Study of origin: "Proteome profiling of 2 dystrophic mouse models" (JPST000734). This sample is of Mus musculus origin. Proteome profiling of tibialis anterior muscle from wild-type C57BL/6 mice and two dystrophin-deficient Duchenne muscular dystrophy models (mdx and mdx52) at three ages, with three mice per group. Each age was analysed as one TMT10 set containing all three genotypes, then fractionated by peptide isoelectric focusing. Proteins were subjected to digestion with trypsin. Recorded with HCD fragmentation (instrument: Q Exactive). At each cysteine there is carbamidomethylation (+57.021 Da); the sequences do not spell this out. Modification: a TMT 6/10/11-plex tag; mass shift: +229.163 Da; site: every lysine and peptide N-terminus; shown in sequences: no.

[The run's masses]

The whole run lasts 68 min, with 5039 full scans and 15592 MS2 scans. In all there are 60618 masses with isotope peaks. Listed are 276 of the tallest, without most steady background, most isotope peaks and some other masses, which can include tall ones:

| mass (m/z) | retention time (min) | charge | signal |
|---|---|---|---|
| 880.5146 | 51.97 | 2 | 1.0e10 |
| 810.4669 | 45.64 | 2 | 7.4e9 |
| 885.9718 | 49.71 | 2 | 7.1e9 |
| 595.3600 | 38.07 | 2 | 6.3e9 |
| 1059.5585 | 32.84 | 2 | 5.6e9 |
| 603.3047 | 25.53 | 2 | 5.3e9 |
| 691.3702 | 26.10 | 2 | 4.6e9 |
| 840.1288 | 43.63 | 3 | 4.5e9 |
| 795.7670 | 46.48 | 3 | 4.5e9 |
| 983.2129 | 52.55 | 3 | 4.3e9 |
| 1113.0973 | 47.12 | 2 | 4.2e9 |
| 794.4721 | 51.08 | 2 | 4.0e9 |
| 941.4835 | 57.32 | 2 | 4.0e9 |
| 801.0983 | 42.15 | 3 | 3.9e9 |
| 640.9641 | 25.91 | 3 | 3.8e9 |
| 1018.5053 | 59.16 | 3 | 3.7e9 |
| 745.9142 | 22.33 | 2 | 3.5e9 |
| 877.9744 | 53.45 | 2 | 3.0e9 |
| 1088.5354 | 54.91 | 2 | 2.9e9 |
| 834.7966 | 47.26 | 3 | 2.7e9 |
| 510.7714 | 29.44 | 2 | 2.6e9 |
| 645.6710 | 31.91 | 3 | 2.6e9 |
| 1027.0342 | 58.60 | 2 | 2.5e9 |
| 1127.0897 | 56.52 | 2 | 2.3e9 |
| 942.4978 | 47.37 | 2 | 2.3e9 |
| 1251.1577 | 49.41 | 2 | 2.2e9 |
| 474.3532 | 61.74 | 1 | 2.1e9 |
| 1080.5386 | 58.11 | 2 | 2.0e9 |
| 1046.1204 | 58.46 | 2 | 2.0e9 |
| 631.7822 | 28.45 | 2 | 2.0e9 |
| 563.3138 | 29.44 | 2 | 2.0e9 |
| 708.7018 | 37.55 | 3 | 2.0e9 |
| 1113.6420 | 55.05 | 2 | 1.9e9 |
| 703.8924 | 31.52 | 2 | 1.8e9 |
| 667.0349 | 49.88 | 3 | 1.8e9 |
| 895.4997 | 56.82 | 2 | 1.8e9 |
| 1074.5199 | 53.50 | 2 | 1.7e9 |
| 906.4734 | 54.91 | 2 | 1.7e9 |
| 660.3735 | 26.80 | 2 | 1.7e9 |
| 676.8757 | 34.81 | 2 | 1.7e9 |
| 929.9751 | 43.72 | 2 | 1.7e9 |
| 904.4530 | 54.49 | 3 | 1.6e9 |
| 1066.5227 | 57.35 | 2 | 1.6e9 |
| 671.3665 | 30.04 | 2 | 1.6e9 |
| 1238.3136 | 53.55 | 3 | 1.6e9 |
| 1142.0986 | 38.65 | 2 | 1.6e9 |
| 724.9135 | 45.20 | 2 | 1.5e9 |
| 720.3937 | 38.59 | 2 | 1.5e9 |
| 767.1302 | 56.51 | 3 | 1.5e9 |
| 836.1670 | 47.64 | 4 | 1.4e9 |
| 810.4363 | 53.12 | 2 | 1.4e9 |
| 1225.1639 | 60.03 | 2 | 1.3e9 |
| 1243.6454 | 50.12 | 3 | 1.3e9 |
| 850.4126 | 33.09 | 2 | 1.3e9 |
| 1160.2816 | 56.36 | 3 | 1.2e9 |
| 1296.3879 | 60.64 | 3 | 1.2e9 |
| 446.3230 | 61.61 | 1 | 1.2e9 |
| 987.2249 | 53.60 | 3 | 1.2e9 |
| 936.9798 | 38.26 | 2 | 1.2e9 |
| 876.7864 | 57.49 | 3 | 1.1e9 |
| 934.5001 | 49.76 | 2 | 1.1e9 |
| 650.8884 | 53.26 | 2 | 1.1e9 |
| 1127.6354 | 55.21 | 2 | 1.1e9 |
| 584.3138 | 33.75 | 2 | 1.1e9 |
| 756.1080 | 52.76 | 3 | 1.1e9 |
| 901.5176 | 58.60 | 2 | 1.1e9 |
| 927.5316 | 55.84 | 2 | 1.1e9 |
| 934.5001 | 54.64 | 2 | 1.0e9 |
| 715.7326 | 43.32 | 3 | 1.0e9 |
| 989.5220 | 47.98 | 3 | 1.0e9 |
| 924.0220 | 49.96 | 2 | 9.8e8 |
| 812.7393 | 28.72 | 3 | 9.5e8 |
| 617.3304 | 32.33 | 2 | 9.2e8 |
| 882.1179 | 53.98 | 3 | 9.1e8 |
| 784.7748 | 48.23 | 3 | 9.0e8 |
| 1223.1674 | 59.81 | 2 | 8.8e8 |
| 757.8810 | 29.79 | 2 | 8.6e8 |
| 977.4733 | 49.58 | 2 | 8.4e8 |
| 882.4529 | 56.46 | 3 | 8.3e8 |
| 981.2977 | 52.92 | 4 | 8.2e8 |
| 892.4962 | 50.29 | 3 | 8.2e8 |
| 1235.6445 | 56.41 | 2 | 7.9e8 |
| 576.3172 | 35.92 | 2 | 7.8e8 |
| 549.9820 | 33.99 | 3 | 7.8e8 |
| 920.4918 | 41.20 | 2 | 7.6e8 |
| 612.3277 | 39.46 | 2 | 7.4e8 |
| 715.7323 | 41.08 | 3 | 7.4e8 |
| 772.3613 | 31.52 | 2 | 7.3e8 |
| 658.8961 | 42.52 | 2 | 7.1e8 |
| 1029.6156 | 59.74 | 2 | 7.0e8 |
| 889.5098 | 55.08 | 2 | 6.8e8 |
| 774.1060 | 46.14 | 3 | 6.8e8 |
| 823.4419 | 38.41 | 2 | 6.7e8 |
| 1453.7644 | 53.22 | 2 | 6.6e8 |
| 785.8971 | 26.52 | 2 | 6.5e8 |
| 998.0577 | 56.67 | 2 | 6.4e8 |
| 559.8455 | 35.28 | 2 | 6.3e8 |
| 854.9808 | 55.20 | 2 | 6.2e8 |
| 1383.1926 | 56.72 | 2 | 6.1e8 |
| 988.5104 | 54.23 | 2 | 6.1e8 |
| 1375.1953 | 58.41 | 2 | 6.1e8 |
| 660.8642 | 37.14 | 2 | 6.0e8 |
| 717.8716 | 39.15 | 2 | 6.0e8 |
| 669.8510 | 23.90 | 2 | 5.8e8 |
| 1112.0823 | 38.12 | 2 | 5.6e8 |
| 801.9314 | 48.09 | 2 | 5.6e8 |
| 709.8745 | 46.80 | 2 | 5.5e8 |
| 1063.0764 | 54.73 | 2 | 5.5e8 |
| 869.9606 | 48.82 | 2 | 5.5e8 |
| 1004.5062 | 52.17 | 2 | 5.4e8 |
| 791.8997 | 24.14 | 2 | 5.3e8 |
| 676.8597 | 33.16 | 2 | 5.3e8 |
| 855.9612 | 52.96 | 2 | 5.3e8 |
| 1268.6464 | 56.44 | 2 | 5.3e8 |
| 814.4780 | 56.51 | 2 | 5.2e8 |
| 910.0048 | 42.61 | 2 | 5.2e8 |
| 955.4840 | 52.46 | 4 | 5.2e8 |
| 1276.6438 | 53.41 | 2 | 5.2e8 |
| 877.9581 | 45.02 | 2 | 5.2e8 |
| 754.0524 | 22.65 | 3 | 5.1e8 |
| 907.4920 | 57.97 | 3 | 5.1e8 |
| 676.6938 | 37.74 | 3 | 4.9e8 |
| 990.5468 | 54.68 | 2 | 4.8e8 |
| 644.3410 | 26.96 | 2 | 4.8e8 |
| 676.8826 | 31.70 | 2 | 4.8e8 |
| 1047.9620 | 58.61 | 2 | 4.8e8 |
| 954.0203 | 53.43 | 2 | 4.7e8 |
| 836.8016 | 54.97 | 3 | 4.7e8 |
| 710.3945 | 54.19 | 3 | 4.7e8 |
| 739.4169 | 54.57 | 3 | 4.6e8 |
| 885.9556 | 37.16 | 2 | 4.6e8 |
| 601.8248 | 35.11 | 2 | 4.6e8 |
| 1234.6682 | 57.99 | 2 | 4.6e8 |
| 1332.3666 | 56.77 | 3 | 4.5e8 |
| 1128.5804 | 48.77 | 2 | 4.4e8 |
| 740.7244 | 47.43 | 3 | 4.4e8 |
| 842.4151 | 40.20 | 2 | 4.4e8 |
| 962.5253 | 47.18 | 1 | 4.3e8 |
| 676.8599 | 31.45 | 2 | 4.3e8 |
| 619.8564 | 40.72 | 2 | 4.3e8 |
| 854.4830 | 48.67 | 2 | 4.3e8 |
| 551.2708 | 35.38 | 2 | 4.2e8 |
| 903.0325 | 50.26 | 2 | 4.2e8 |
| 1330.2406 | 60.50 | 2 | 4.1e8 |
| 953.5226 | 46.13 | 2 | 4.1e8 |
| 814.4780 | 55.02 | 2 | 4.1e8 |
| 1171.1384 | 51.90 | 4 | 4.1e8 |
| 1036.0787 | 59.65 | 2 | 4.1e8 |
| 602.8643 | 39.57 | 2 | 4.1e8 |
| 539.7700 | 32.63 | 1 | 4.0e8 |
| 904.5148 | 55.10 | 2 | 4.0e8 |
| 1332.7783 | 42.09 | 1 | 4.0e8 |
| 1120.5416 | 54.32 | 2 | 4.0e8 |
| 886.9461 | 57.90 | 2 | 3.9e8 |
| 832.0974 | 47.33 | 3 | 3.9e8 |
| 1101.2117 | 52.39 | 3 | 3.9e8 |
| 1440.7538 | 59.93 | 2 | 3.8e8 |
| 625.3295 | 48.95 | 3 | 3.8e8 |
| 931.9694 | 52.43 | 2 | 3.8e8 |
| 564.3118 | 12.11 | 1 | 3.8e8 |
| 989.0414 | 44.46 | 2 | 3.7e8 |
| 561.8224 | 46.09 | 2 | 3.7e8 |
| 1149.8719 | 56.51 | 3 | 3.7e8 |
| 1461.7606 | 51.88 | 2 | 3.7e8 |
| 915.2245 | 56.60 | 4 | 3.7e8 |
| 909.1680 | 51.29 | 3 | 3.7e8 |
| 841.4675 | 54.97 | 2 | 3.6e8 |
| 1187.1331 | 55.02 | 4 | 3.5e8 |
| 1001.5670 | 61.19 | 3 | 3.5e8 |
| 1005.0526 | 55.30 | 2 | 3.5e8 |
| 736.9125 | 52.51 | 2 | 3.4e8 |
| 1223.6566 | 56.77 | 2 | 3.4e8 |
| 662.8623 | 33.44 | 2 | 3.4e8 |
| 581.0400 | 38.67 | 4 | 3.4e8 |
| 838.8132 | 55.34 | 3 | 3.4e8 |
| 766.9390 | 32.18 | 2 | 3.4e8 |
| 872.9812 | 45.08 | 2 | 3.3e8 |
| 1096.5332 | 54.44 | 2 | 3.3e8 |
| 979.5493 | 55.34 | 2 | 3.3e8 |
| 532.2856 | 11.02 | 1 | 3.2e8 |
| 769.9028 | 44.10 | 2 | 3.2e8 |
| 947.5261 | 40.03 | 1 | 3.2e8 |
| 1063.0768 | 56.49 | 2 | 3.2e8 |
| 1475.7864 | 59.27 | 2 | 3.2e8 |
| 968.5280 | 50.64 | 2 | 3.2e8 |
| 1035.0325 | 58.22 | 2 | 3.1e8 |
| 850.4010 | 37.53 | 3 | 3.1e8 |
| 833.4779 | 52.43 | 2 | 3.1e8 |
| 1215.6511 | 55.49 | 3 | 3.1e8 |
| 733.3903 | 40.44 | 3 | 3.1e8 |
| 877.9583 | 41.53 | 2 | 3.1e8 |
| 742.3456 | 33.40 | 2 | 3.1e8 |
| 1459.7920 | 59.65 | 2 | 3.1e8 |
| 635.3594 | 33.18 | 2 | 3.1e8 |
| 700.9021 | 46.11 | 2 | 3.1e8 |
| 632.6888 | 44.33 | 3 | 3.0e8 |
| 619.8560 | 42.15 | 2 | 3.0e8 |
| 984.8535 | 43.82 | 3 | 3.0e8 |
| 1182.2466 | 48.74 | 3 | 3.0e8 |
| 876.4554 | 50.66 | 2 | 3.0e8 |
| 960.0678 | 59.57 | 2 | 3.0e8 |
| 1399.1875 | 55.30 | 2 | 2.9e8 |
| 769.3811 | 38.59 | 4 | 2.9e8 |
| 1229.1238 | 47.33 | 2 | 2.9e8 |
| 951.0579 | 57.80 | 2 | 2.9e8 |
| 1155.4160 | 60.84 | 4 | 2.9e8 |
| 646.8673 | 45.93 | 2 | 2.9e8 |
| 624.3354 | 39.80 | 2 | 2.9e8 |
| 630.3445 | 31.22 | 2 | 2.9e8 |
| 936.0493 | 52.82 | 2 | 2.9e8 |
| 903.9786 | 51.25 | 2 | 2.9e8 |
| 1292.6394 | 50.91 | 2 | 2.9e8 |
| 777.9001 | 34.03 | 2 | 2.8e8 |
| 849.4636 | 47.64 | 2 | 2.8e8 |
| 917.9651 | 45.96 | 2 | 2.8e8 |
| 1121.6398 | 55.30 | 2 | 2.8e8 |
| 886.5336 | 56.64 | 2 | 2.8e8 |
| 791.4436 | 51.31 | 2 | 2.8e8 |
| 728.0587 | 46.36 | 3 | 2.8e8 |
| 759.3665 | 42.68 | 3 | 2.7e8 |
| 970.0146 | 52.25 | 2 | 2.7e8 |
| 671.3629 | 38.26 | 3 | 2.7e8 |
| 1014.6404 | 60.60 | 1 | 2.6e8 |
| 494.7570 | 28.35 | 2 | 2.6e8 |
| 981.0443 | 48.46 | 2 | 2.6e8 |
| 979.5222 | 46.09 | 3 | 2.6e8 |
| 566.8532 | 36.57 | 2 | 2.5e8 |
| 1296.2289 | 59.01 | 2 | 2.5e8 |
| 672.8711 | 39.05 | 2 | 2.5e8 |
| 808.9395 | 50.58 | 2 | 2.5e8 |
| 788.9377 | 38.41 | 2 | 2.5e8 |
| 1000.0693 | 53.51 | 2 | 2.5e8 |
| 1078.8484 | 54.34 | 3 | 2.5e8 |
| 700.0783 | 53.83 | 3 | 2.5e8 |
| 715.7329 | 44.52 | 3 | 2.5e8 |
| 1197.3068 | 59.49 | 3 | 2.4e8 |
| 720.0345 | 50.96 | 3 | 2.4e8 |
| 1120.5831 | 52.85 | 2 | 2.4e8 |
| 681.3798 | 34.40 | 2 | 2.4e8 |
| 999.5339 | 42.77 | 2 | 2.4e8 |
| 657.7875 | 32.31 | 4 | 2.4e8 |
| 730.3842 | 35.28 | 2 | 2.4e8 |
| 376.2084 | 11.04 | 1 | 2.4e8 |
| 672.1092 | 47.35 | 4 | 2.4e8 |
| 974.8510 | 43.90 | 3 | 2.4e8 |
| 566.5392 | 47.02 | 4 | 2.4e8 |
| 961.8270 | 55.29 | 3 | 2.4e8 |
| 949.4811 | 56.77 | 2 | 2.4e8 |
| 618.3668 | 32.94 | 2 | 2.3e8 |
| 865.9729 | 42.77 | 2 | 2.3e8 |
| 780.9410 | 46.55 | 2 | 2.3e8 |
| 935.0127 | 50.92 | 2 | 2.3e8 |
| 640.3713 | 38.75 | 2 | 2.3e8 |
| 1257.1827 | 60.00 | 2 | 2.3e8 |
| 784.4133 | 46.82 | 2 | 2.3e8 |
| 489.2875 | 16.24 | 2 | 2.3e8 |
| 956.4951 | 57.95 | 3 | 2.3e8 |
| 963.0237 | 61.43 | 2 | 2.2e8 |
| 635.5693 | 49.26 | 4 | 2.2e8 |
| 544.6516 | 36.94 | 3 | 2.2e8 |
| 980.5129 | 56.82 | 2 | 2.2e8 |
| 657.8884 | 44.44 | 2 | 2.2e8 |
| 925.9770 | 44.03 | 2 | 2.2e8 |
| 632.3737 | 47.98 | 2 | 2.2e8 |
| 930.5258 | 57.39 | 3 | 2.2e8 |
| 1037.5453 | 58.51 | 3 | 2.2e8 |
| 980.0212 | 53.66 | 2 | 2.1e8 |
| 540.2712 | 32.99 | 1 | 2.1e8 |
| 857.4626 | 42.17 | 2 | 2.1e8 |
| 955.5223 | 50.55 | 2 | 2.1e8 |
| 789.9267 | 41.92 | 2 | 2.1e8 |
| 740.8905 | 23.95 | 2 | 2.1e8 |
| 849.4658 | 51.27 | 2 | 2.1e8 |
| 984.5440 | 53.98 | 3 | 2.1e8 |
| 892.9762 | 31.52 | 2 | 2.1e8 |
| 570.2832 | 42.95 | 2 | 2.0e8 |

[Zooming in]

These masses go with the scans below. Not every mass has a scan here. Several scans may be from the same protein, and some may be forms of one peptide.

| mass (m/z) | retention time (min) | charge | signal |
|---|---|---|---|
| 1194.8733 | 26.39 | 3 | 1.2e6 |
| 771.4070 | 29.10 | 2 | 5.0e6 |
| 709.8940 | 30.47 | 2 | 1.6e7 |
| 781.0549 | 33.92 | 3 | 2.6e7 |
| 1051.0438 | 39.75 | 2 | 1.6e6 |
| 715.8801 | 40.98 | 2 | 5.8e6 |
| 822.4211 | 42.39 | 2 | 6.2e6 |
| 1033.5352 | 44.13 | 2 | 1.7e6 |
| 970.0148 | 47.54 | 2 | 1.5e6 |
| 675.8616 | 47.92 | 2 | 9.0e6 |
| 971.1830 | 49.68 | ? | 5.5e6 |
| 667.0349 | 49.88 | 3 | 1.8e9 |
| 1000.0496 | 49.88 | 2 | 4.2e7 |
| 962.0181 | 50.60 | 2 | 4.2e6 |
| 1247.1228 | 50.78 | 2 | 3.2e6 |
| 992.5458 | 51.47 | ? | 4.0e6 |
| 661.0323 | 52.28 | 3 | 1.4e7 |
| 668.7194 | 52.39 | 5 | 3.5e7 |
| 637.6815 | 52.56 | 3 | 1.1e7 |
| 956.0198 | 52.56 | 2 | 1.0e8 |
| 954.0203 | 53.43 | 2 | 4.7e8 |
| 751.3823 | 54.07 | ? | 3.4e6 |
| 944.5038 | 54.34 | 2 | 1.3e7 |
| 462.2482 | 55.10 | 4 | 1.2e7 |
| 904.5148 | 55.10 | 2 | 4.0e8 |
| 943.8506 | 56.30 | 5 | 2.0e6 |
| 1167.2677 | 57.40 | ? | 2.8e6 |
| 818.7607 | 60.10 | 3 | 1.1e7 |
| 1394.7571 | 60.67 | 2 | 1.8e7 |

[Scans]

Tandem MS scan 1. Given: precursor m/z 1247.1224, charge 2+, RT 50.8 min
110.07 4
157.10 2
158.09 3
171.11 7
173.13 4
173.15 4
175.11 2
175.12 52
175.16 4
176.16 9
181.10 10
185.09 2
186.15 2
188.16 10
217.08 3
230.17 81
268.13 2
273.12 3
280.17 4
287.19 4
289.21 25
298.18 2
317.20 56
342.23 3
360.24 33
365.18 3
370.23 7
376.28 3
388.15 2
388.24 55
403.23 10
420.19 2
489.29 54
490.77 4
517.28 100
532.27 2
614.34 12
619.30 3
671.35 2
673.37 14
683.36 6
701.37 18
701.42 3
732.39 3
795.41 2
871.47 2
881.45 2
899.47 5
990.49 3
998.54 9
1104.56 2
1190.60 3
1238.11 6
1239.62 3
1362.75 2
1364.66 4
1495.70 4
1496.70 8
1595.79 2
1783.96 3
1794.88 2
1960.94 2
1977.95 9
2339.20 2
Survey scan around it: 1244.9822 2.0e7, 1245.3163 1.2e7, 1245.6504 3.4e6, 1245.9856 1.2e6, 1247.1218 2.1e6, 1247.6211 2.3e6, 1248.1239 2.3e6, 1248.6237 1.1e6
Rank 1: SAEPSPTVMSSSLGSNLSELDR (99%)
Peak labels: 157.10: int. PS-CO | 158.09: y1-NH3 | 171.11: int. LG | 175.12: y1 | 185.09: int. PS | 217.08: int. SE | 230.17: tag ion | 273.12: y2-NH3 | 280.17: int. PTV-H2O | 289.21: a1 | 298.18: int. PTV | 317.20: b1 | 360.24: a2 | 370.23: b2-H2O | 388.24: b2 | 403.23: y3 | 489.29: a3 | 517.28: b3 | 532.27: y4 | 614.34: b4 | 619.30: y5 | 673.37: a5 | 683.36: b5-H2O | 701.37: b5 | 732.39: y6 | 871.47: a7 | 881.45: b7-H2O | 899.47: b7 | 990.49: y9 | 998.54: b8 | 1190.60: y11 | 1238.11: prec-H2O(2+) | 1364.66: y13 | 1495.70: y14

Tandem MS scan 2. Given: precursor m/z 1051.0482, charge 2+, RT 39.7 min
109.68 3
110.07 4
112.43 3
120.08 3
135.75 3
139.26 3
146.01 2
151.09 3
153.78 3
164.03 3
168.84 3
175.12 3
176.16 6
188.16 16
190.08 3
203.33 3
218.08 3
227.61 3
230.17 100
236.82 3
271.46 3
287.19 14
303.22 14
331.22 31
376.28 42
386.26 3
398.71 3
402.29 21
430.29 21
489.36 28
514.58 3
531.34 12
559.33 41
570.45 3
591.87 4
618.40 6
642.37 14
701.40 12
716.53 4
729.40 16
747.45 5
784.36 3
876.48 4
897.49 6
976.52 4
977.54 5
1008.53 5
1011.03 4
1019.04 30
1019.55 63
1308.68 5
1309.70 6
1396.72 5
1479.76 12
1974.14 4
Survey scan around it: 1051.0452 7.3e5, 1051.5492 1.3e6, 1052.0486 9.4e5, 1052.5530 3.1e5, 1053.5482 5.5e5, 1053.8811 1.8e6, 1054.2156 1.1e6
Rank 1: TVEM(+15.99)SPAYTEEELK (99%)
Peak labels: 230.17: tag ion | 303.22: a1 | 331.22: b1 | 376.28: y1 | 402.29: a2 | 430.29: b2 | 489.36: y2 | 531.34: a3 | 559.33: b3 | 618.40: y3 | 642.37: b4-CH4SO | 729.40: b5-CH4SO | 747.45: y4 | 876.48: y5 | 897.49: b7-CH4SO | 977.54: y6 | 1019.04: prec-CH4SO(2+) | 1019.55: prec-CH4SO(2+) M+1 | 1308.68: y9

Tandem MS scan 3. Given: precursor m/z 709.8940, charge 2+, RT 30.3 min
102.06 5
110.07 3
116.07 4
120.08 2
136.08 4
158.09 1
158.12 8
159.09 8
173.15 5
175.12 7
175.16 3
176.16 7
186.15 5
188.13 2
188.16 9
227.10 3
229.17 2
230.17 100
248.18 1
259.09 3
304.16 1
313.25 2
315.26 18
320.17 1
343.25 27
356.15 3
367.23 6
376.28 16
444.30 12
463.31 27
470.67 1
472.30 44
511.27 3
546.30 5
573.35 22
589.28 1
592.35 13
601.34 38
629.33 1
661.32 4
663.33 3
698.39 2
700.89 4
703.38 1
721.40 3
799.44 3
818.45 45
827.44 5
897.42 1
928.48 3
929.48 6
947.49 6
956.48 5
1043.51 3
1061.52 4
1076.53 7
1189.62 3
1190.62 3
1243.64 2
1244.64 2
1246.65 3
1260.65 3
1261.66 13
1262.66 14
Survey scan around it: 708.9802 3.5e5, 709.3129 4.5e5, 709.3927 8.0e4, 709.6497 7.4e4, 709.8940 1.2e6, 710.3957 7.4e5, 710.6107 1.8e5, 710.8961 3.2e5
Rank 1: LEEPEESK (99%)
Peak labels: 102.06: Imm-E | 227.10: int. EP | 230.17: tag ion | 259.09: int. EE | 315.26: a1 | 343.25: b1 | 356.15: int. EEP | 376.28: y1 | 444.30: a2 | 463.31: y2 | 472.30: b2 | 573.35: a3 | 592.35: y3 | 601.34: b3 | 698.39: b4 | 700.89: prec-H2O(2+) | 703.38: y4-H2O | 721.40: y4 | 799.44: a5 | 818.45: y5 | 827.44: b5 | 928.48: a6 | 929.48: y6-H2O | 947.49: y6 | 956.48: b6 | 1043.51: b7 | 1076.53: y7

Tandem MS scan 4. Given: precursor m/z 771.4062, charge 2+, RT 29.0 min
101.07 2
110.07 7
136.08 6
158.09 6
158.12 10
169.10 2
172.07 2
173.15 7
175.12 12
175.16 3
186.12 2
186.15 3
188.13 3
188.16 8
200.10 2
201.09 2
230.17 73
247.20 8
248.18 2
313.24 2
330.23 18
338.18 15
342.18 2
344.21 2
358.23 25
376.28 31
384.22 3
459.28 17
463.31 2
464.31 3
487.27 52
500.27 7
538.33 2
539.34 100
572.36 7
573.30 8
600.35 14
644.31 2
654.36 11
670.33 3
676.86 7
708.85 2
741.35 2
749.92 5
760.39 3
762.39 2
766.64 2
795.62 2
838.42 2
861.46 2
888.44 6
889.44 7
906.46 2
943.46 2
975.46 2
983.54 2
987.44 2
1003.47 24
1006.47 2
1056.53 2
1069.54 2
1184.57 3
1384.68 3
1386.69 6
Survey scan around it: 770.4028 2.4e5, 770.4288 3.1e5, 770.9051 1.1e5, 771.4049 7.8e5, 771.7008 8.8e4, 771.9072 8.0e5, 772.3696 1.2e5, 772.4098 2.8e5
Rank 1: QEICQN(+0.98)YK (99%)
Peak labels: 101.07: Imm-Q | 136.08: Imm-Y | 230.17: tag ion | 330.23: a1 | 358.23: b1 | 376.28: y1 | 459.28: a2 | 487.27: b2 | 539.34: y2 | 572.36: a3 | 600.35: b3 | 654.36: y3 | 760.39: b4 | 888.44: b5 | 889.44: b5 M+1 | 1003.47: b6 | 1184.57: y7

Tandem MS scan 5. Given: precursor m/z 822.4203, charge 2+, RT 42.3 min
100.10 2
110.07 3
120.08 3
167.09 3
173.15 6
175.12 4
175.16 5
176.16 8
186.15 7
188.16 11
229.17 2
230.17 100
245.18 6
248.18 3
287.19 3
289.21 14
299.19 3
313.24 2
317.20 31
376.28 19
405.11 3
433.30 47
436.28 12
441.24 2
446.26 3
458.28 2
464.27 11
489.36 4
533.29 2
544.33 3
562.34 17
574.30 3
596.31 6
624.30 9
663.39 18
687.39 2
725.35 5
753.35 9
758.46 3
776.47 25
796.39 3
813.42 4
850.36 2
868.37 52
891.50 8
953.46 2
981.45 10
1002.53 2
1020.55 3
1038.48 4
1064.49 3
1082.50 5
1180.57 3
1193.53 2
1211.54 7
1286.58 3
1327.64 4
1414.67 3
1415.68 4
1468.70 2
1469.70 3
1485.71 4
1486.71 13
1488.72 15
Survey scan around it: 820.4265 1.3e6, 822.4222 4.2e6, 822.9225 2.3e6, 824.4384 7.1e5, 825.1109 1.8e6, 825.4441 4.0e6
Rank 1: SFCEDLTEGK (99%)
Peak labels: 120.08: Imm-F | 230.17: tag ion | 289.21: a1 | 317.20: b1 | 376.28: y1 | 405.11: int. CED | 433.30: y2 | 436.28: a2 | 464.27: b2 | 544.33: y3-H2O | 562.34: y3 | 596.31: a3 | 624.30: b3 | 663.39: y4 | 725.35: a4 | 753.35: b4 | 758.46: y5-H2O | 776.47: y5 | 813.42: prec-H2O(2+) | 850.36: b5-H2O | 868.37: b5 | 891.50: y6 | 953.46: a6 | 981.45: b6 | 1002.53: y7-H2O | 1020.55: y7 | 1064.49: b7-H2O | 1082.50: b7 | 1180.57: y8 | 1193.53: b8-H2O | 1211.54: b8 | 1327.64: y9

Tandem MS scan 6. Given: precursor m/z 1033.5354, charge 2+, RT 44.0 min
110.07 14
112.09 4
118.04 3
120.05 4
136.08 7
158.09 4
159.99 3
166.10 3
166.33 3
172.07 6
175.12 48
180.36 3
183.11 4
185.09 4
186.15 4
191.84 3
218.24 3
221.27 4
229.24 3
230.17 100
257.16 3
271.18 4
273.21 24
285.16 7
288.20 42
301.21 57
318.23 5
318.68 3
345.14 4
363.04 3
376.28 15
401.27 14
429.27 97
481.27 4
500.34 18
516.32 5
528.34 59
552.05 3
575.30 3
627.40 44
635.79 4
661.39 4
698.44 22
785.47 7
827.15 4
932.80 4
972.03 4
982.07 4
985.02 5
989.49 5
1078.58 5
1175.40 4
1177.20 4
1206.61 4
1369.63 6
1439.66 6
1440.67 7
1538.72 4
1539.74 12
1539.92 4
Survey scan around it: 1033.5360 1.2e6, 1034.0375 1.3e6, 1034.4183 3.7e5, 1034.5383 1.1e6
Rank 1: AQVVASYEETNEVEIR (99%)
Peak labels: 112.09: Imm-R-NH3 | 136.08: Imm-Y | 158.09: y1-NH3 | 175.12: y1 | 230.17: tag ion | 271.18: y2-NH3 | 273.21: a1 | 288.20: y2 | 301.21: b1 | 345.14: int. ETN | 401.27: a2 | 429.27: b2 | 500.34: a3 | 516.32: y4 | 528.34: b3 | 627.40: b4 | 698.44: b5 | 785.47: b6 | 989.49: y8 | 1206.61: b9 | 1439.66: y12 | 1440.67: y12 M+1

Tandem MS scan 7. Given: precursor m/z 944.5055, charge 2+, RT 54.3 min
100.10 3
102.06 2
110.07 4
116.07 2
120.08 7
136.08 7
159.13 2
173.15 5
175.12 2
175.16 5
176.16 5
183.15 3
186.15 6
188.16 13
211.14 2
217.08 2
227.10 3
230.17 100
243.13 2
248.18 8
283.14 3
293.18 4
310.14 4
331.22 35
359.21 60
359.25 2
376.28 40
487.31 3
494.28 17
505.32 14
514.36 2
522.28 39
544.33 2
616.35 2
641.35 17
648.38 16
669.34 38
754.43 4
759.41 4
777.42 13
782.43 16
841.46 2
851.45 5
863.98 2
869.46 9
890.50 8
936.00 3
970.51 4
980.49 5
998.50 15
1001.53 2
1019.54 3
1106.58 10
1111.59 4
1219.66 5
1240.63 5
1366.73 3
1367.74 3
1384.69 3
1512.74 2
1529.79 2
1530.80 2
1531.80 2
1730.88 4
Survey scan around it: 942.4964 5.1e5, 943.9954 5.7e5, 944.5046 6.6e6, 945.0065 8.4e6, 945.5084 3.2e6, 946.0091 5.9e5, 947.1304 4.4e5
Rank 1: EYFLSEIEE(+14.02)EK (90%)
Peak labels: 102.06: Imm-E | 120.08: Imm-F | 136.08: Imm-Y | 217.08: int. SE | 230.17: tag ion | 243.13: int. EI | 331.22: a1 | 359.21: b1 | 359.25: y1-NH3 | 376.28: y1 | 487.31: y2-H2O | 494.28: a2 | 505.32: y2 | 522.28: b2 | 641.35: a3 | 648.38: y3 | 669.34: b3 | 754.43: a4 | 759.41: y4-H2O | 777.42: y4 | 782.43: b4 | 841.46: a5 | 851.45: b5-H2O | 869.46: b5 | 890.50: y5 | 970.51: a6 | 980.49: b6-H2O | 998.50: b6 | 1001.53: y6-H2O | 1019.54: y6 | 1106.58: y7 | 1111.59: b7 | 1219.66: y8 | 1240.63: b8 | 1366.73: y9 | 1367.74: y9 M+1 | 1512.74: b10 | 1529.79: y10 | 1530.80: y10 M+1 | 1531.80: y10 M+2

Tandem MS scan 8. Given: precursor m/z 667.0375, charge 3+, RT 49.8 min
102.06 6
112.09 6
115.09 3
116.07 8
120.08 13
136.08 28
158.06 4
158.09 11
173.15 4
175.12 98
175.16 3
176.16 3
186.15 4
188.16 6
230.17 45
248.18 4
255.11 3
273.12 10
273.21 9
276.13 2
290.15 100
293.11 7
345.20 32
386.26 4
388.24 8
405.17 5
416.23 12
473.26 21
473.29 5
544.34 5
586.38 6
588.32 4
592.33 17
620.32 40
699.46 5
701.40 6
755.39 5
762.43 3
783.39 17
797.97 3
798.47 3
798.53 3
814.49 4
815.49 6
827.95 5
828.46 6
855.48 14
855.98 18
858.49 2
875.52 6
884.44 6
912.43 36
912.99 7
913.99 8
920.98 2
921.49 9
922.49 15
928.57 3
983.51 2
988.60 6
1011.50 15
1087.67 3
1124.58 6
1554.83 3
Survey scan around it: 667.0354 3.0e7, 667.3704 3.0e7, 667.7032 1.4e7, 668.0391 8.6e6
Rank 1: DAGFYEVILKDDR (99%)
Peak labels: 102.06: Imm-E | 112.09: Imm-R-NH3 | 120.08: Imm-F | 136.08: Imm-Y | 158.09: y1-NH3 | 175.12: y1 | 230.17: tag ion | 273.12: y2-NH3 | 276.13: int. AGF | 290.15: y2 | 293.11: int. YE | 345.20: b1 | 388.24: a2 | 405.17: y3 | 416.23: b2 | 473.26: b3 | 473.29: int. KD | 544.34: y7(2+) | 586.38: int. LKD | 588.32: int. KDD | 592.33: a4 | 620.32: b4 | 699.46: int. ILKD | 701.40: int. LKDD | 755.39: a5 | 762.43: y4 | 783.39: b5 | 797.97: b10(2+) | 798.47: b10(2+) M+1 | 827.95: y12(2+) | 828.46: y12(2+) M+1 | 855.48: b11(2+) | 855.98: b11(2+) M+1 | 858.49: y5-NH3 | 875.52: y5 | 884.44: a6 | 912.43: b6 | 912.99: b12(2+) | 983.51: a7 | 988.60: y6 | 1011.50: b7 | 1087.67: y7 | 1124.58: b8

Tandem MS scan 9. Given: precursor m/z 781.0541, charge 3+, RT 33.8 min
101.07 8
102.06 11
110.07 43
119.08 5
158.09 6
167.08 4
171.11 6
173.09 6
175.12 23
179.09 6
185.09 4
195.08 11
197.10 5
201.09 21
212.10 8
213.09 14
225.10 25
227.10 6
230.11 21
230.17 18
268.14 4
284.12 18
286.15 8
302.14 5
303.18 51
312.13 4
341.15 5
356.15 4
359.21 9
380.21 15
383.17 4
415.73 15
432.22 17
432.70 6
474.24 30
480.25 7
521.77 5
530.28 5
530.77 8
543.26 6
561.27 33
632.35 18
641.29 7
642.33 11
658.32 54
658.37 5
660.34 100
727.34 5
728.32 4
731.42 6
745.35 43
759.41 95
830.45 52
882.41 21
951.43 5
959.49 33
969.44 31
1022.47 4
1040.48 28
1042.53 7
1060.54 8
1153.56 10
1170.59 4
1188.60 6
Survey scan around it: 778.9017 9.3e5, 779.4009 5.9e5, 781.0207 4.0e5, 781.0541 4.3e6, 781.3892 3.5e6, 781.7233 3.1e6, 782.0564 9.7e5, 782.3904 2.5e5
Rank 1: EDSVVAETQLASHSPEEQR (99%)
Peak labels: 101.07: Imm-Q | 102.06: Imm-E | 110.07: Imm-H | 158.09: y1-NH3 | 167.08: int. SP-H2O | 171.11: int. VA | 173.09: int. AE-CO | 175.12: y1 | 185.09: int. SP | 197.10: int. SH-CO | 201.09: int. AE | 212.10: int. TQ-H2O | 225.10: int. SH | 227.10: int. PE | 230.11: int. TQ | 230.17: tag ion | 284.12: int. DSV-H2O | 286.15: y2-NH3 | 302.14: int. DSV | 303.18: y2 | 312.13: int. SHS | 356.15: int. PEE | 359.21: b1 | 383.17: int. ASHS | 432.22: y3 | 432.70: y7-H2O(2+) | 474.24: b2 | 543.26: b3-H2O | 561.27: b3 | 632.35: a4 | 641.29: y5-NH3 | 642.33: b4-H2O | 658.32: y5 | 660.34: b4 | 727.34: y6-H2O | 728.32: y6-NH3 | 731.42: a5 | 745.35: y6 | 759.41: b5 | 830.45: b6 | 882.41: y7 | 951.43: y8-H2O | 959.49: b7 | 969.44: y8 | 1022.47: y9-H2O | 1040.48: y9 | 1042.53: b8-H2O | 1060.54: b8 | 1153.56: y10 | 1170.59: b9-H2O | 1188.60: b9

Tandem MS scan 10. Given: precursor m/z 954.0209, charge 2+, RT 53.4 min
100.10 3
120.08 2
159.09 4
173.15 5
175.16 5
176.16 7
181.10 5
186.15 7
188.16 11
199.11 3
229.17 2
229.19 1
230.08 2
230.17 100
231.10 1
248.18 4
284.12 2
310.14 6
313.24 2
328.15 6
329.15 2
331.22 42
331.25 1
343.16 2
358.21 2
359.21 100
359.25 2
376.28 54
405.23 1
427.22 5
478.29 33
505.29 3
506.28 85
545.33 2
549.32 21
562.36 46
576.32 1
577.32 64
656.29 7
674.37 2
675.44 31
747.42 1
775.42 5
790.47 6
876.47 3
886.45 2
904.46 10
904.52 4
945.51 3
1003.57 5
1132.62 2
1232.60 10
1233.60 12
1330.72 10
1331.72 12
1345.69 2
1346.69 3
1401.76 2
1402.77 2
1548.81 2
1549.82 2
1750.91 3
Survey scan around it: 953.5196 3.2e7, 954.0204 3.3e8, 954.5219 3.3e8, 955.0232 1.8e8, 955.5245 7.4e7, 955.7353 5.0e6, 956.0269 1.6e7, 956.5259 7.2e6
Rank 1: EFAPTEVNDIWK (99%)
Peak labels: 120.08: Imm-F | 159.09: Imm-W | 181.10: int. PT-H2O | 199.11: int. PT | 230.08: int. ND | 230.17: tag ion | 231.10: int. TE | 310.14: int. PTE-H2O | 328.15: int. PTE | 329.15: int. VND | 331.22: a1 | 343.16: int. EVN | 359.21: b1 | 359.25: y1-NH3 | 376.28: y1 | 427.22: int. PTEV | 478.29: a2 | 506.28: b2 | 545.33: y2-NH3 | 549.32: a3 | 562.36: y2 | 577.32: b3 | 656.29: int. PTEVND | 674.37: b4 | 675.44: y3 | 747.42: a5 | 775.42: b5 | 790.47: y4 | 876.47: a6 | 886.45: b6-H2O | 904.46: b6 | 945.51: prec-NH3(2+) | 1003.57: y6 | 1132.62: y7 | 1232.60: b9 | 1233.60: b9 M+1 | 1330.72: y9 | 1331.72: y9 M+1 | 1345.69: b10 | 1346.69: b10 M+1 | 1401.76: y10 | 1402.77: y10 M+1 | 1548.81: y11 | 1549.82: y11 M+1

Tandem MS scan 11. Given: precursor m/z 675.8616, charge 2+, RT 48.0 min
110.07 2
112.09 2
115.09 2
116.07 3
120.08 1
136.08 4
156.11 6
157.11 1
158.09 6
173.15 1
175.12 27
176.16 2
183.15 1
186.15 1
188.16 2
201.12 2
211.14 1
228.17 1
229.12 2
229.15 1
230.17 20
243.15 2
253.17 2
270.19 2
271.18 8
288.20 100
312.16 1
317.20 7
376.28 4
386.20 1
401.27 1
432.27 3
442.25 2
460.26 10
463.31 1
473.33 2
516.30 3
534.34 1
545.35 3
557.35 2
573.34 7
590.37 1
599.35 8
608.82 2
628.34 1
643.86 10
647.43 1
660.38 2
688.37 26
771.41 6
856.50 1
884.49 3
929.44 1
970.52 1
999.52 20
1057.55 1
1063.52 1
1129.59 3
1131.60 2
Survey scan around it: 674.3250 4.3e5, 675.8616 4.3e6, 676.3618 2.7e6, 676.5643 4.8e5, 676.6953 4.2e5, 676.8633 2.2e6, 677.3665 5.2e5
Rank 1: SE(+14.02)LDM(+15.99)LDIR (90%)
Peak labels: 112.09: Imm-R-NH3 | 157.11: y1-H2O | 158.09: y1-NH3 | 175.12: y1 | 201.12: int. LD-CO | 229.12: int. LD | 230.17: tag ion | 270.19: y2-H2O | 271.18: y2-NH3 | 288.20: y2 | 317.20: b1 | 386.20: y3-NH3 | 432.27: a2 | 442.25: b2-H2O | 460.26: b2 | 545.35: a3 | 573.34: b3 | 599.35: y5-CH4SO | 643.86: prec-CH4SO(2+) | 660.38: a4 | 688.37: b4 | 771.41: b5-CH4SO | 884.49: b6-CH4SO | 970.52: y8-CH4SO | 999.52: b7-CH4SO | 1063.52: b7

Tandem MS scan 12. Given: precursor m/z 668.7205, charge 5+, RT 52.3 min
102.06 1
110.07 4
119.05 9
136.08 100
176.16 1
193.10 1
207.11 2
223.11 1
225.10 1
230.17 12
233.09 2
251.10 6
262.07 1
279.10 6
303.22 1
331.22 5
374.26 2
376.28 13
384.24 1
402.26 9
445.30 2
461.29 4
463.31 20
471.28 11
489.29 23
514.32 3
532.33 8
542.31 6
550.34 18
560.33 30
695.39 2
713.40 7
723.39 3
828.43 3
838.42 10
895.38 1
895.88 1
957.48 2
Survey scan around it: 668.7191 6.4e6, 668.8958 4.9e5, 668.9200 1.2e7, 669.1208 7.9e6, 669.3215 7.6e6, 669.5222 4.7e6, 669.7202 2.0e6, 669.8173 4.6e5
Rank 1: TASAYDYGYSHGLTDSSLLLEDYSSK + a potassium ion in place of a proton (+37.956 Da) (site open) (40%)
Peak labels: 102.06: Imm-E | 110.07: Imm-H | 136.08: Imm-Y | 223.11: int. YS-CO | 225.10: int. SH | 230.17: tag ion | 233.09: int. YS-H2O | 251.10: int. YS | 279.10: int. YD | 303.22: a1 | 331.22: b1 | 374.26: a2 | 376.28: y1 | 384.24: b2-H2O | 402.26: b2 | 445.30: y2-H2O | 461.29: a3 | 463.31: y2 | 471.28: b3-H2O | 489.29: b3 | 532.33: y3-H2O | 542.31: b4-H2O | 550.34: y3 | 560.33: b4 | 695.39: y4-H2O | 713.40: y4 | 723.39: b5 | 828.43: y5 | 838.42: b6 | 957.48: y6

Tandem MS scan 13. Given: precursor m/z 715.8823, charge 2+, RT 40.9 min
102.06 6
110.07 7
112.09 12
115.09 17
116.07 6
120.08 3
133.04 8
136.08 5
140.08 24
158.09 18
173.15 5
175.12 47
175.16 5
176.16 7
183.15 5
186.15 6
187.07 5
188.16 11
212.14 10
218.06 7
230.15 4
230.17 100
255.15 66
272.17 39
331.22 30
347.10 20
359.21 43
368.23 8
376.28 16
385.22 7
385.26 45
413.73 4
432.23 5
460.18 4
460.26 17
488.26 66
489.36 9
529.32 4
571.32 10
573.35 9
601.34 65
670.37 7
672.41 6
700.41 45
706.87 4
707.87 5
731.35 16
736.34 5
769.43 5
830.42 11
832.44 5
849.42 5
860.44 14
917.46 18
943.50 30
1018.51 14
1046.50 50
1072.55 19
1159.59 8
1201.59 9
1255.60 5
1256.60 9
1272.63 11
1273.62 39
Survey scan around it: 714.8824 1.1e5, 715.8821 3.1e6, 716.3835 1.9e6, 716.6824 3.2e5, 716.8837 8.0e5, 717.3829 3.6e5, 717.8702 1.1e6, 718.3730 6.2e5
Rank 1: EELVCGELPR (99%)
Peak labels: 102.06: Imm-E | 112.09: Imm-R-NH3 | 133.04: Imm-C(cam) | 158.09: y1-NH3 | 175.12: y1 | 187.07: int. GE | 218.06: int. CG | 230.17: tag ion | 255.15: y2-NH3 | 272.17: y2 | 331.22: a1 | 347.10: int. CGE | 359.21: b1 | 368.23: y3-NH3 | 385.26: y3 | 460.18: int. CGEL | 460.26: a2 | 488.26: b2 | 571.32: y5 | 573.35: a3 | 601.34: b3 | 672.41: a4 | 700.41: b4 | 706.87: prec-H2O(2+) | 731.35: y6 | 830.42: y7 | 832.44: a5 | 860.44: b5 | 917.46: b6 | 943.50: y8 | 1018.51: a7 | 1046.50: b7 | 1072.55: y9 | 1159.59: b8

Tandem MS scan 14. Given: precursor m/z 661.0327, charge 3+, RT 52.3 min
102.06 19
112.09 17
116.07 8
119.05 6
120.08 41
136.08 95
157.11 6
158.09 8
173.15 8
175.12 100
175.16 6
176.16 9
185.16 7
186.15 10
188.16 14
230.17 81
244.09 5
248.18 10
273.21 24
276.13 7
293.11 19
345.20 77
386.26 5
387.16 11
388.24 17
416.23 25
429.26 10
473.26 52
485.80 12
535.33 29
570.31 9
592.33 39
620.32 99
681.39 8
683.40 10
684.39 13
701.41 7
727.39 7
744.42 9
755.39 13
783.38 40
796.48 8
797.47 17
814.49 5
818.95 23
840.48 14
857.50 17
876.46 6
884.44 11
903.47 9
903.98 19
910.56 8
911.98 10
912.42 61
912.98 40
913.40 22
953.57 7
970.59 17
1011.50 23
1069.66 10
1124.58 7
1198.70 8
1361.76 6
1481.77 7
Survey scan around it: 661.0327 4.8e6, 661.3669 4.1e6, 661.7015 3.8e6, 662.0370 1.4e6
Rank 1: DAGFYEVILKD(-18.01)DR (45%); else DAGFYEVILKDD(-18.01)R (45%)
These differ only in where the modification sits.
Peak labels under the best match: 102.06: Imm-E | 112.09: Imm-R-NH3 | 120.08: Imm-F | 136.08: Imm-Y | 157.11: y1-H2O | 158.09: y1-NH3 | 175.12: y1 | 230.17: tag ion | 276.13: int. AGF | 293.11: int. YE | 345.20: b1 | 387.16: y3 | 388.24: a2 | 416.23: b2 | 429.26: y5(2+) | 473.26: b3 | 485.80: y6(2+) | 535.33: y7(2+) | 570.31: int. KD(-18.01)D | 592.33: a4 | 620.32: b4 | 681.39: y9(2+) | 683.40: int. LKD(-18.01)D | 727.39: y4-NH3 | 744.42: y4 | 755.39: a5 | 783.38: b5 | 818.95: y12(2+) | 840.48: y5-NH3 | 857.50: y5 | 953.57: y6-NH3 | 970.59: y6 | 1011.50: b7 | 1069.66: y7 | 1124.58: b8 | 1198.70: y8 | 1361.76: y9

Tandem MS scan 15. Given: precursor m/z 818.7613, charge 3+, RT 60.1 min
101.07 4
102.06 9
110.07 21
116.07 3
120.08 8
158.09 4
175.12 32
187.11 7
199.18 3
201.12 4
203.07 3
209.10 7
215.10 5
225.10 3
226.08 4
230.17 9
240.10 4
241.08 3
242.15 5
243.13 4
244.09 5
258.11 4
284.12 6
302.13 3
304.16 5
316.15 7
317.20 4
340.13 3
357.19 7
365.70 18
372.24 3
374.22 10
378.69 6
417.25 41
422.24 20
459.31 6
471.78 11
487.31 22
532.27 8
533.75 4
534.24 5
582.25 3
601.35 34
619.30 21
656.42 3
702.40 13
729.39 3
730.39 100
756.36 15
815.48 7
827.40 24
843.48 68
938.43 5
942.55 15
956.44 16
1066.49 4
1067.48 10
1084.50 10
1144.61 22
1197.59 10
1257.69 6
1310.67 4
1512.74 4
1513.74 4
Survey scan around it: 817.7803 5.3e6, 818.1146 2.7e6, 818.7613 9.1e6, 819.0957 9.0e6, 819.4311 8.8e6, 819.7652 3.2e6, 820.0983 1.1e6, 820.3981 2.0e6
Rank 1: SGLNELVSDLLQEAHSDLER (99%)
Peak labels: 101.07: Imm-Q | 102.06: Imm-E | 110.07: Imm-H | 158.09: y1-NH3 | 175.12: y1 | 187.11: int. VS | 203.07: int. SD | 209.10: int. AH | 225.10: int. HS | 226.08: int. NE-H2O | 230.17: tag ion | 240.10: int. QE-H2O | 242.15: int. LQ | 243.13: int. EL | 244.09: int. NE | 258.11: int. QE | 284.12: int. VSD-H2O | 302.13: int. VSD | 304.16: y2 | 316.15: int. SDL | 317.20: b1 | 340.13: int. HSD | 374.22: b2 | 378.69: y6(2+) | 417.25: y3 | 459.31: a3 | 487.31: b3 | 532.27: y4 | 533.75: y9-H2O(2+) | 534.24: y9-NH3(2+) | 601.35: b4 | 619.30: y5 | 702.40: a5 | 730.39: b5 | 756.36: y6 | 815.48: a6 | 827.40: y7 | 843.48: b6 | 938.43: y8-H2O | 942.55: b7 | 956.44: y8 | 1066.49: y9-H2O | 1067.48: y9-NH3 | 1084.50: y9 | 1144.61: b9 | 1197.59: y10 | 1257.69: b10 | 1310.67: y11 | 1512.74: y13 | 1513.74: y13 M+1

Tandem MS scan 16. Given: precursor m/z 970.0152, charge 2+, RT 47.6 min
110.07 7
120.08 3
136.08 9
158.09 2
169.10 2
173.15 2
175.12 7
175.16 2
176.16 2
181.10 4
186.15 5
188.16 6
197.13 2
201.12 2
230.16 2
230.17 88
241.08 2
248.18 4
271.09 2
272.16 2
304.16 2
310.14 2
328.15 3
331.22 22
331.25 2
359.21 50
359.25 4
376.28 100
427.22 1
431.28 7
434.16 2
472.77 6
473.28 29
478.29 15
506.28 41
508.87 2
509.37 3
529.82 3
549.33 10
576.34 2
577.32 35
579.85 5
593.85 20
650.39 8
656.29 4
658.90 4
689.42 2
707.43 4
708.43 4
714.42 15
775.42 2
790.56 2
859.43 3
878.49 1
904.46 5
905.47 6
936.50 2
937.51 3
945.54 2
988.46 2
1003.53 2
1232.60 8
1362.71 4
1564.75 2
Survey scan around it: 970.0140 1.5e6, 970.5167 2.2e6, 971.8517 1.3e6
Against scan 10, this peptide measures about 31.99 Da heavier. The peaks in common include scan 10's b1, b2, b3, b5, b6, b9 and y1. Shifted by that mass: that scan's y3 to 707.43, y9 to 1362.71.
Rank 1: EFAPTEVNDIW(+31.99)K (90%)
Peak labels: 120.08: Imm-F | 169.10: int. AP | 230.17: tag ion | 310.14: int. PTE-H2O | 328.15: int. PTE | 331.22: a1 | 359.21: b1 | 359.25: y1-NH3 | 376.28: y1 | 427.22: int. PTEV | 478.29: a2 | 506.28: b2 | 549.33: a3 | 576.34: y2-H2O | 577.32: b3 | 656.29: int. PTEVND | 689.42: y3-H2O | 707.43: y3 | 775.42: b5 | 904.46: b6 | 905.47: b6 M+1 | 936.50: y5 | 1003.53: b7 | 1232.60: b9 | 1362.71: y9

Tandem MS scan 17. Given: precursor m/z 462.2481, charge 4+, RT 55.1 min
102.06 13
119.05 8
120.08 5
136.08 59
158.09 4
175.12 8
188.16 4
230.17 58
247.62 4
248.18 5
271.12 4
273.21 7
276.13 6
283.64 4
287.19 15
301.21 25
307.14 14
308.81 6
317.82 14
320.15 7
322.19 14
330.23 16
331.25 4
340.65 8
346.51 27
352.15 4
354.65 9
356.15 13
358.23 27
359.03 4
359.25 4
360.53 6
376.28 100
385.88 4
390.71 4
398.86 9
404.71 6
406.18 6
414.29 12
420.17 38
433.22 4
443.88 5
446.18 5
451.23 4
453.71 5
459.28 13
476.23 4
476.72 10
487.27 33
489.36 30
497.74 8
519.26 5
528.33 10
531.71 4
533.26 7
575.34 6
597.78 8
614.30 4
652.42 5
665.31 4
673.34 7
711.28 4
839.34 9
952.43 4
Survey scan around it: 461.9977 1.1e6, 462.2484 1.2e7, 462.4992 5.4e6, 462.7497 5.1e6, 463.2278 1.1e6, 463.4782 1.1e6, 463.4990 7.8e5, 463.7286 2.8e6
Rank 1: GAEADQIIEYLK with a calcium ion in place of two protons (+37.947 Da) (unlocalised) (90%)
Peak labels: 102.06: Imm-E | 136.08: Imm-Y | 230.17: tag ion | 287.19: b1 | 330.23: a2 | 358.23: b2 | 359.25: y1-NH3 | 376.28: y1 | 459.28: a3 | 487.27: b3 | 489.36: y2 | 652.42: y3 | 711.28: b5 | 839.34: b6 | 952.43: b7

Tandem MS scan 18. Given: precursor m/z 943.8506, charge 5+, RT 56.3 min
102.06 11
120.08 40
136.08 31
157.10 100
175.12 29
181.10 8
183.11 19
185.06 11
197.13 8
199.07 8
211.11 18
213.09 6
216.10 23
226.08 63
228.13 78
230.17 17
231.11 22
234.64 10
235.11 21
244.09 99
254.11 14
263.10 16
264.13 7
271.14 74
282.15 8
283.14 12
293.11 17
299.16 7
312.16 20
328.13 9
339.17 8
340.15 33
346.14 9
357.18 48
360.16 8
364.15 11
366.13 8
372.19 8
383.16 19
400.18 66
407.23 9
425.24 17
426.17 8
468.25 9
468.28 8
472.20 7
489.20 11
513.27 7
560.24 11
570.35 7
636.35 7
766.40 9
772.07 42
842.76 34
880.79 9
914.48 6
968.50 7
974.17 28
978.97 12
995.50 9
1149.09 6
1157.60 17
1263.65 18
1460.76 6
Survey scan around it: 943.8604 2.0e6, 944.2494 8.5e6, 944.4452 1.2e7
Rank 1: NEIDFYEAFMEEPMTIPDKPNSEEEIVSFVEEHRR (60%)
Peak labels: 102.06: Imm-E | 120.08: Imm-F | 136.08: Imm-Y | 175.12: y1 | 230.17: tag ion | 234.64: y3(2+) | 299.16: y4(2+) | 468.28: y3 | 636.35: y10(2+) | 772.07: y17(3+) | 842.76: y19(3+) | 978.97: y16(2+) | 1149.09: y17-NH3(2+) | 1157.60: y17(2+) | 1263.65: y19(2+)

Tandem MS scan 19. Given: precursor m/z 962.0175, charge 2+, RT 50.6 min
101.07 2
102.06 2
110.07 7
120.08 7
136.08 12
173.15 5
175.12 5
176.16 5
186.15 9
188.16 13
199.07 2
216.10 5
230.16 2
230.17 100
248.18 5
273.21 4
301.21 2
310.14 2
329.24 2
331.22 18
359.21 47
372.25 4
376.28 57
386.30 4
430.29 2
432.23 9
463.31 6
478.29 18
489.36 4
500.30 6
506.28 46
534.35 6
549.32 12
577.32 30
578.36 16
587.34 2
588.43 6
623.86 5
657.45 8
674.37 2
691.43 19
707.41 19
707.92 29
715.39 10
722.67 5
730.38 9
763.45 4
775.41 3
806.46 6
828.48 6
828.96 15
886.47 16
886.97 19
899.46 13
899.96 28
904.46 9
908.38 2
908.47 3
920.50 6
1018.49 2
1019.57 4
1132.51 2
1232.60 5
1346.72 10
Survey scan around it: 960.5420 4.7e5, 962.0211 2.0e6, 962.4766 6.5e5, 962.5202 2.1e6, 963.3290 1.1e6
Compared with scan 10, the neutral mass is about 15.99 Da heavier. Shared peaks include scan 10's b1, b2, b3, b4, b6, b9 and y1. Shifted by that mass: that scan's y3 to 691.43, y4 to 806.46, y6 to 1019.57, y9 to 1346.72.
Rank 1: EFAPTEVNDIW(+15.99)K (75%)
Peak labels: 102.06: Imm-E | 120.08: Imm-F | 230.17: tag ion | 331.22: a1 | 359.21: b1 | 376.28: y1 | 478.29: a2 | 506.28: b2 | 549.32: a3 | 577.32: b3 | 674.37: b4 | 691.43: y3 | 806.46: y4 | 904.46: b6 | 920.50: y5 | 1019.57: y6 | 1232.60: b9 | 1346.72: y9

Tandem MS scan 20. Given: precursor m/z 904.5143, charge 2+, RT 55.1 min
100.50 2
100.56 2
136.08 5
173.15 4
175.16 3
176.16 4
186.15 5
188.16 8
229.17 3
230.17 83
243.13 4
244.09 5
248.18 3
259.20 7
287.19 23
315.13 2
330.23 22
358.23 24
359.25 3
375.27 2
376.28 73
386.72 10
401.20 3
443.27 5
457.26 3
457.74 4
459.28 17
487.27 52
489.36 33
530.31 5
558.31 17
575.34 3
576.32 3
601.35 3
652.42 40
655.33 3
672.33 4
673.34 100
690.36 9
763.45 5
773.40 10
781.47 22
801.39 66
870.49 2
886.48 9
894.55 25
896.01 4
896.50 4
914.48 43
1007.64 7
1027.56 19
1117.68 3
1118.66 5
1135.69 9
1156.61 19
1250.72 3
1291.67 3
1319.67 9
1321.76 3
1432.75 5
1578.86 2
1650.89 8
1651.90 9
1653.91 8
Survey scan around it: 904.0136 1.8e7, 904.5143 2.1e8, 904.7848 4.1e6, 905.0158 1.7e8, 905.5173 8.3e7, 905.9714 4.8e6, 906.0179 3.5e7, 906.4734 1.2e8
Against scan 17, this peptide measures about 37.95 Da lighter. The peaks in common include that scan's b1, b2, b3, y1, y2 and y3. Shifted by that mass: that scan's b5 to 673.34, b6 to 801.39, b7 to 914.48.
Rank 1: GAEADQIIEYLK (99%)
Peak labels: 136.08: Imm-Y | 230.17: tag ion | 243.13: int. IE | 244.09: int. DQ | 259.20: a1 | 287.19: b1 | 315.13: int. ADQ | 330.23: a2 | 358.23: b2 | 359.25: y1-NH3 | 376.28: y1 | 459.28: a3 | 487.27: b3 | 489.36: y2 | 530.31: a4 | 558.31: b4 | 652.42: y3 | 655.33: b5-H2O | 673.34: b5 | 763.45: y4-H2O | 773.40: a6 | 781.47: y4 | 801.39: b6 | 886.48: a7 | 894.55: y5 | 914.48: b7 | 1007.64: y6 | 1027.56: b8 | 1117.68: y7-H2O | 1118.66: y7-NH3 | 1135.69: y7 | 1156.61: b9 | 1250.72: y8 | 1291.67: a10 | 1319.67: b10 | 1321.76: y9 | 1432.75: b11

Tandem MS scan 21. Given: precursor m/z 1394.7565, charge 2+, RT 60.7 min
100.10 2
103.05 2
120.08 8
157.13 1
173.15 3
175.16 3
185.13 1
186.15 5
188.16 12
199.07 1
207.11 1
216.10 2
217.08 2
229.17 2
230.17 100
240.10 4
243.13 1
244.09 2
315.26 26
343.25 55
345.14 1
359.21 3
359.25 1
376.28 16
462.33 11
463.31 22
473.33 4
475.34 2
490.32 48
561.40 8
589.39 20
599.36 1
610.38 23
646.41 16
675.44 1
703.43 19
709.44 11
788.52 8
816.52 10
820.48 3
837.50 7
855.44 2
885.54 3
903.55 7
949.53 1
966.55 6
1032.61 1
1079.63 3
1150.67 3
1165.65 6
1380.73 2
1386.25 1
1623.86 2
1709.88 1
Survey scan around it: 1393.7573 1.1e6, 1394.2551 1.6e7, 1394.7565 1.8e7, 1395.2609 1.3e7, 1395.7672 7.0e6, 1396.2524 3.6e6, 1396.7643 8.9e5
Rank 1: LFVGGLSFDTNEQALEQVFSK via the M+1 peak (95%)
Peak labels: 120.08: Imm-F | 157.13: int. AL-CO | 185.13: int. AL | 199.07: int. DT-H2O | 216.10: int. TN | 217.08: int. DT | 230.17: tag ion | 243.13: int. LE | 244.09: int. NE | 315.26: a1 | 343.25: b1 | 345.14: int. TNE | 359.25: y1-NH3 | 376.28: y1 | 462.33: a2 | 463.31: y2 | 490.32: b2 | 561.40: a3 | 589.39: b3 | 610.38: y3 | 646.41: b4 | 675.44: a5 | 703.43: b5 | 709.44: y4 | 788.52: a6 | 816.52: b6 | 820.48: y5-NH3 | 837.50: y5 | 885.54: b7-H2O | 903.55: b7 | 966.55: y6 | 1032.61: b8-H2O | 1079.63: y7 | 1150.67: y8 | 1165.65: b9 | 1380.73: b11

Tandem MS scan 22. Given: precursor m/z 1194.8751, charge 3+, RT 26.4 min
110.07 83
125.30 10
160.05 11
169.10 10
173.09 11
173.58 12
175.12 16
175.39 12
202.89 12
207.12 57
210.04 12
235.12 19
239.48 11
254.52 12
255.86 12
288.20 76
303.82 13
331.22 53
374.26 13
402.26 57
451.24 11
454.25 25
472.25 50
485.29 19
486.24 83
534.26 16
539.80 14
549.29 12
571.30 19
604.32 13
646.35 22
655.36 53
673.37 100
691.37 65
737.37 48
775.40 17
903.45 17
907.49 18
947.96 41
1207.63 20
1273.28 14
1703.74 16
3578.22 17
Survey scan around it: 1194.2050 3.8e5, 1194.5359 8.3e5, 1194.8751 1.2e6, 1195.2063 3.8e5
Rank 1: TAM(+15.99)STPHVAEPAENEHDEQDENGAEASAELR via the M+2 peak (85%)
Peak labels: 110.07: Imm-H | 169.10: int. PA | 175.12: y1 | 207.12: int. PH-CO | 235.12: int. PH | 288.20: y2 | 331.22: b1 | 374.26: a2 | 402.26: b2 | 485.29: b3-CH4SO | 486.24: b7(2+) | 534.26: int. PHVAE | 549.29: b3 | 571.30: b9(2+) | 646.35: y6 | 673.37: b5-CH4SO | 737.37: b5 | 775.40: y7 | 903.45: y9 | 907.49: b7-CH4SO | 1703.74: b30(2+)

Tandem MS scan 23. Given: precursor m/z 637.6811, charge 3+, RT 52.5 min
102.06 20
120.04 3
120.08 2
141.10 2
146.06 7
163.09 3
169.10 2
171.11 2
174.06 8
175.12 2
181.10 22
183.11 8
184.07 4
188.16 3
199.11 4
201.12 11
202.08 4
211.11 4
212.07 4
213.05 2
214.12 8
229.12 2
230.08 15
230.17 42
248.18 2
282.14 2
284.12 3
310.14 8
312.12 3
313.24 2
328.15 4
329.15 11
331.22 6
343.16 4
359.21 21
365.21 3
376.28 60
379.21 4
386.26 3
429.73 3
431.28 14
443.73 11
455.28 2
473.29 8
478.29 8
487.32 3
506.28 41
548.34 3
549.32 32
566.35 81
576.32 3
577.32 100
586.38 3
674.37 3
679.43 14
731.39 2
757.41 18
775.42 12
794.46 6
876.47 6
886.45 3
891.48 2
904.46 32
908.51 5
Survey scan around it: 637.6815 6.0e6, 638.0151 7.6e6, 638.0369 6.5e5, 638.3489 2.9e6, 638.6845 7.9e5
Against scan 10, this peptide measures about 3.99 Da heavier. Shared peaks include that scan's b1, b2, b3, b4, b5, b6 and y1. Moved by the same mass: scan 10's y2 to 566.35, y3 to 679.43, y4 to 794.46.
Rank 1: EFAPTEVNDIW(+3.99)K (90%)
Peak labels: 102.06: Imm-E | 120.08: Imm-F | 141.10: int. AP-CO | 169.10: int. AP | 171.11: int. PT-CO | 181.10: int. PT-H2O | 199.11: int. PT | 201.12: int. EV-CO | 202.08: int. ND-CO | 211.11: int. EV-H2O | 214.12: int. VN | 229.12: int. EV | 230.08: int. ND | 230.17: tag ion | 310.14: int. PTE-H2O | 328.15: int. PTE | 329.15: int. VND | 331.22: a1 | 343.16: int. EVN | 359.21: b1 | 376.28: y1 | 478.29: a2 | 506.28: b2 | 548.34: y2-H2O | 549.32: a3 | 566.35: y2 | 577.32: b3 | 674.37: b4 | 679.43: y3 | 757.41: b5-H2O | 775.42: b5 | 794.46: y4 | 876.47: a6 | 886.45: b6-H2O | 891.48: y5-NH3 | 904.46: b6 | 908.51: y5

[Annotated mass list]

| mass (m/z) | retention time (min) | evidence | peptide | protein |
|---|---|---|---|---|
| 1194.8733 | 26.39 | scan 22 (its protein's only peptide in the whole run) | TAM(+15.99)STPHVAEPAENEHDEQDENGAEASAELR via the M+2 peak | Msn (rests on one peptide) |
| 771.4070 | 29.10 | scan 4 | QEICQN(+0.98)YK | Anxa6 |
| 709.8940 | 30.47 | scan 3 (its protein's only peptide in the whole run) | LEEPEESK | Eif3j1 (or a close relative) (rests on one peptide) |
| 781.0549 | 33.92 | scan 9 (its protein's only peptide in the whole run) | EDSVVAETQLASHSPEEQR | Lmo7 (rests on one peptide) |
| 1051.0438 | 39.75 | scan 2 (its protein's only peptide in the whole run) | TVEM(+15.99)SPAYTEEELK | Nucb1 (rests on one peptide) |
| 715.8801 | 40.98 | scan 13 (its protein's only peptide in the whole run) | EELVCGELPR | Xirp1 (rests on one peptide) |
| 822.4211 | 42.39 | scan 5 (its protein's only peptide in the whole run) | SFCEDLTEGK | Ggps1 (rests on one peptide) |
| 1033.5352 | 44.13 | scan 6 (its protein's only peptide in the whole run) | AQVVASYEETNEVEIR | Akap1 (rests on one peptide) |
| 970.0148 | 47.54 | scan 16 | EFAPTEVNDIW(+31.99)K | Klhl41 |
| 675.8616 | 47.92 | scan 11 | SE(+14.02)LDM(+15.99)LDIR | Anxa6 |
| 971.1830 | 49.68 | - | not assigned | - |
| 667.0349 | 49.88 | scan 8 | DAGFYEVILKDDR | Myom1 |
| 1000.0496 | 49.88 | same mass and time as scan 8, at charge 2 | DAGFYEVILKDDR | Myom1 |
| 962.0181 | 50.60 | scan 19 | EFAPTEVNDIW(+15.99)K (uncertain) | Klhl41, if the peptide is right |
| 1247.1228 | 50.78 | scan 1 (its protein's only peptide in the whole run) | SAEPSPTVMSSSLGSNLSELDR | Pxn (rests on one peptide) |
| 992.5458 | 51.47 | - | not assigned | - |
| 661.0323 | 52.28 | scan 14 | DAGFYEVILKD(-18.01)DR (site uncertain) | Myom1 |
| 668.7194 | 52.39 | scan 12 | TASAYDYGYSHGLTDSSLLLEDYSSK, carrying a potassium ion in place of a proton (+37.956 Da) at an undetermined site (only a guess) | Myom1, if the peptide is right |
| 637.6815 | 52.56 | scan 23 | EFAPTEVNDIW(+3.99)K | Klhl41 |
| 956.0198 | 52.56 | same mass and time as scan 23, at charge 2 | EFAPTEVNDIW(+3.99)K | Klhl41 |
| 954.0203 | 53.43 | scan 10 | EFAPTEVNDIWK | Klhl41 |
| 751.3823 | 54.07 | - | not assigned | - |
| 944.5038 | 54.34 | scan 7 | EYFLSEIEE(+14.02)EK | Klhl41 |
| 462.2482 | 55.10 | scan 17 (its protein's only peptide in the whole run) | GAEADQIIEYLK with a calcium ion in place of two protons (+37.947 Da) (unlocalised) | Aimp1 (rests on one peptide) |
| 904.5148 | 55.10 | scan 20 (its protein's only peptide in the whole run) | GAEADQIIEYLK | Aimp1 (rests on one peptide) |
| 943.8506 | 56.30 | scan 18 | NEIDFYEAFMEEPMTIPDKPNSEEEIVSFVEEHRR (uncertain) | Casq1, if the peptide is right |
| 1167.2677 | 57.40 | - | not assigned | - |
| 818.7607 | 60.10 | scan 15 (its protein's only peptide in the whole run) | SGLNELVSDLLQEAHSDLER | Ky (rests on one peptide) |
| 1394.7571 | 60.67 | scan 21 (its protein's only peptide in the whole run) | LFVGGLSFDTNEQALEQVFSK via the M+1 peak | Cirbp (rests on one peptide) |

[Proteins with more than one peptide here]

- Scans 4 and 11: 2 peptides of Annexin A6 (Anxa6, P14824). These scans cover residues 56-63 and 282-290 of its 673 residues.
- Scans 7, 10, 16 and 23: 2 peptides of Kelch-like protein 41 (Klhl41, A2AUC9). These scans cover residues 60-70 and 559-570 of its 606 residues. Scan 19 may belong here too.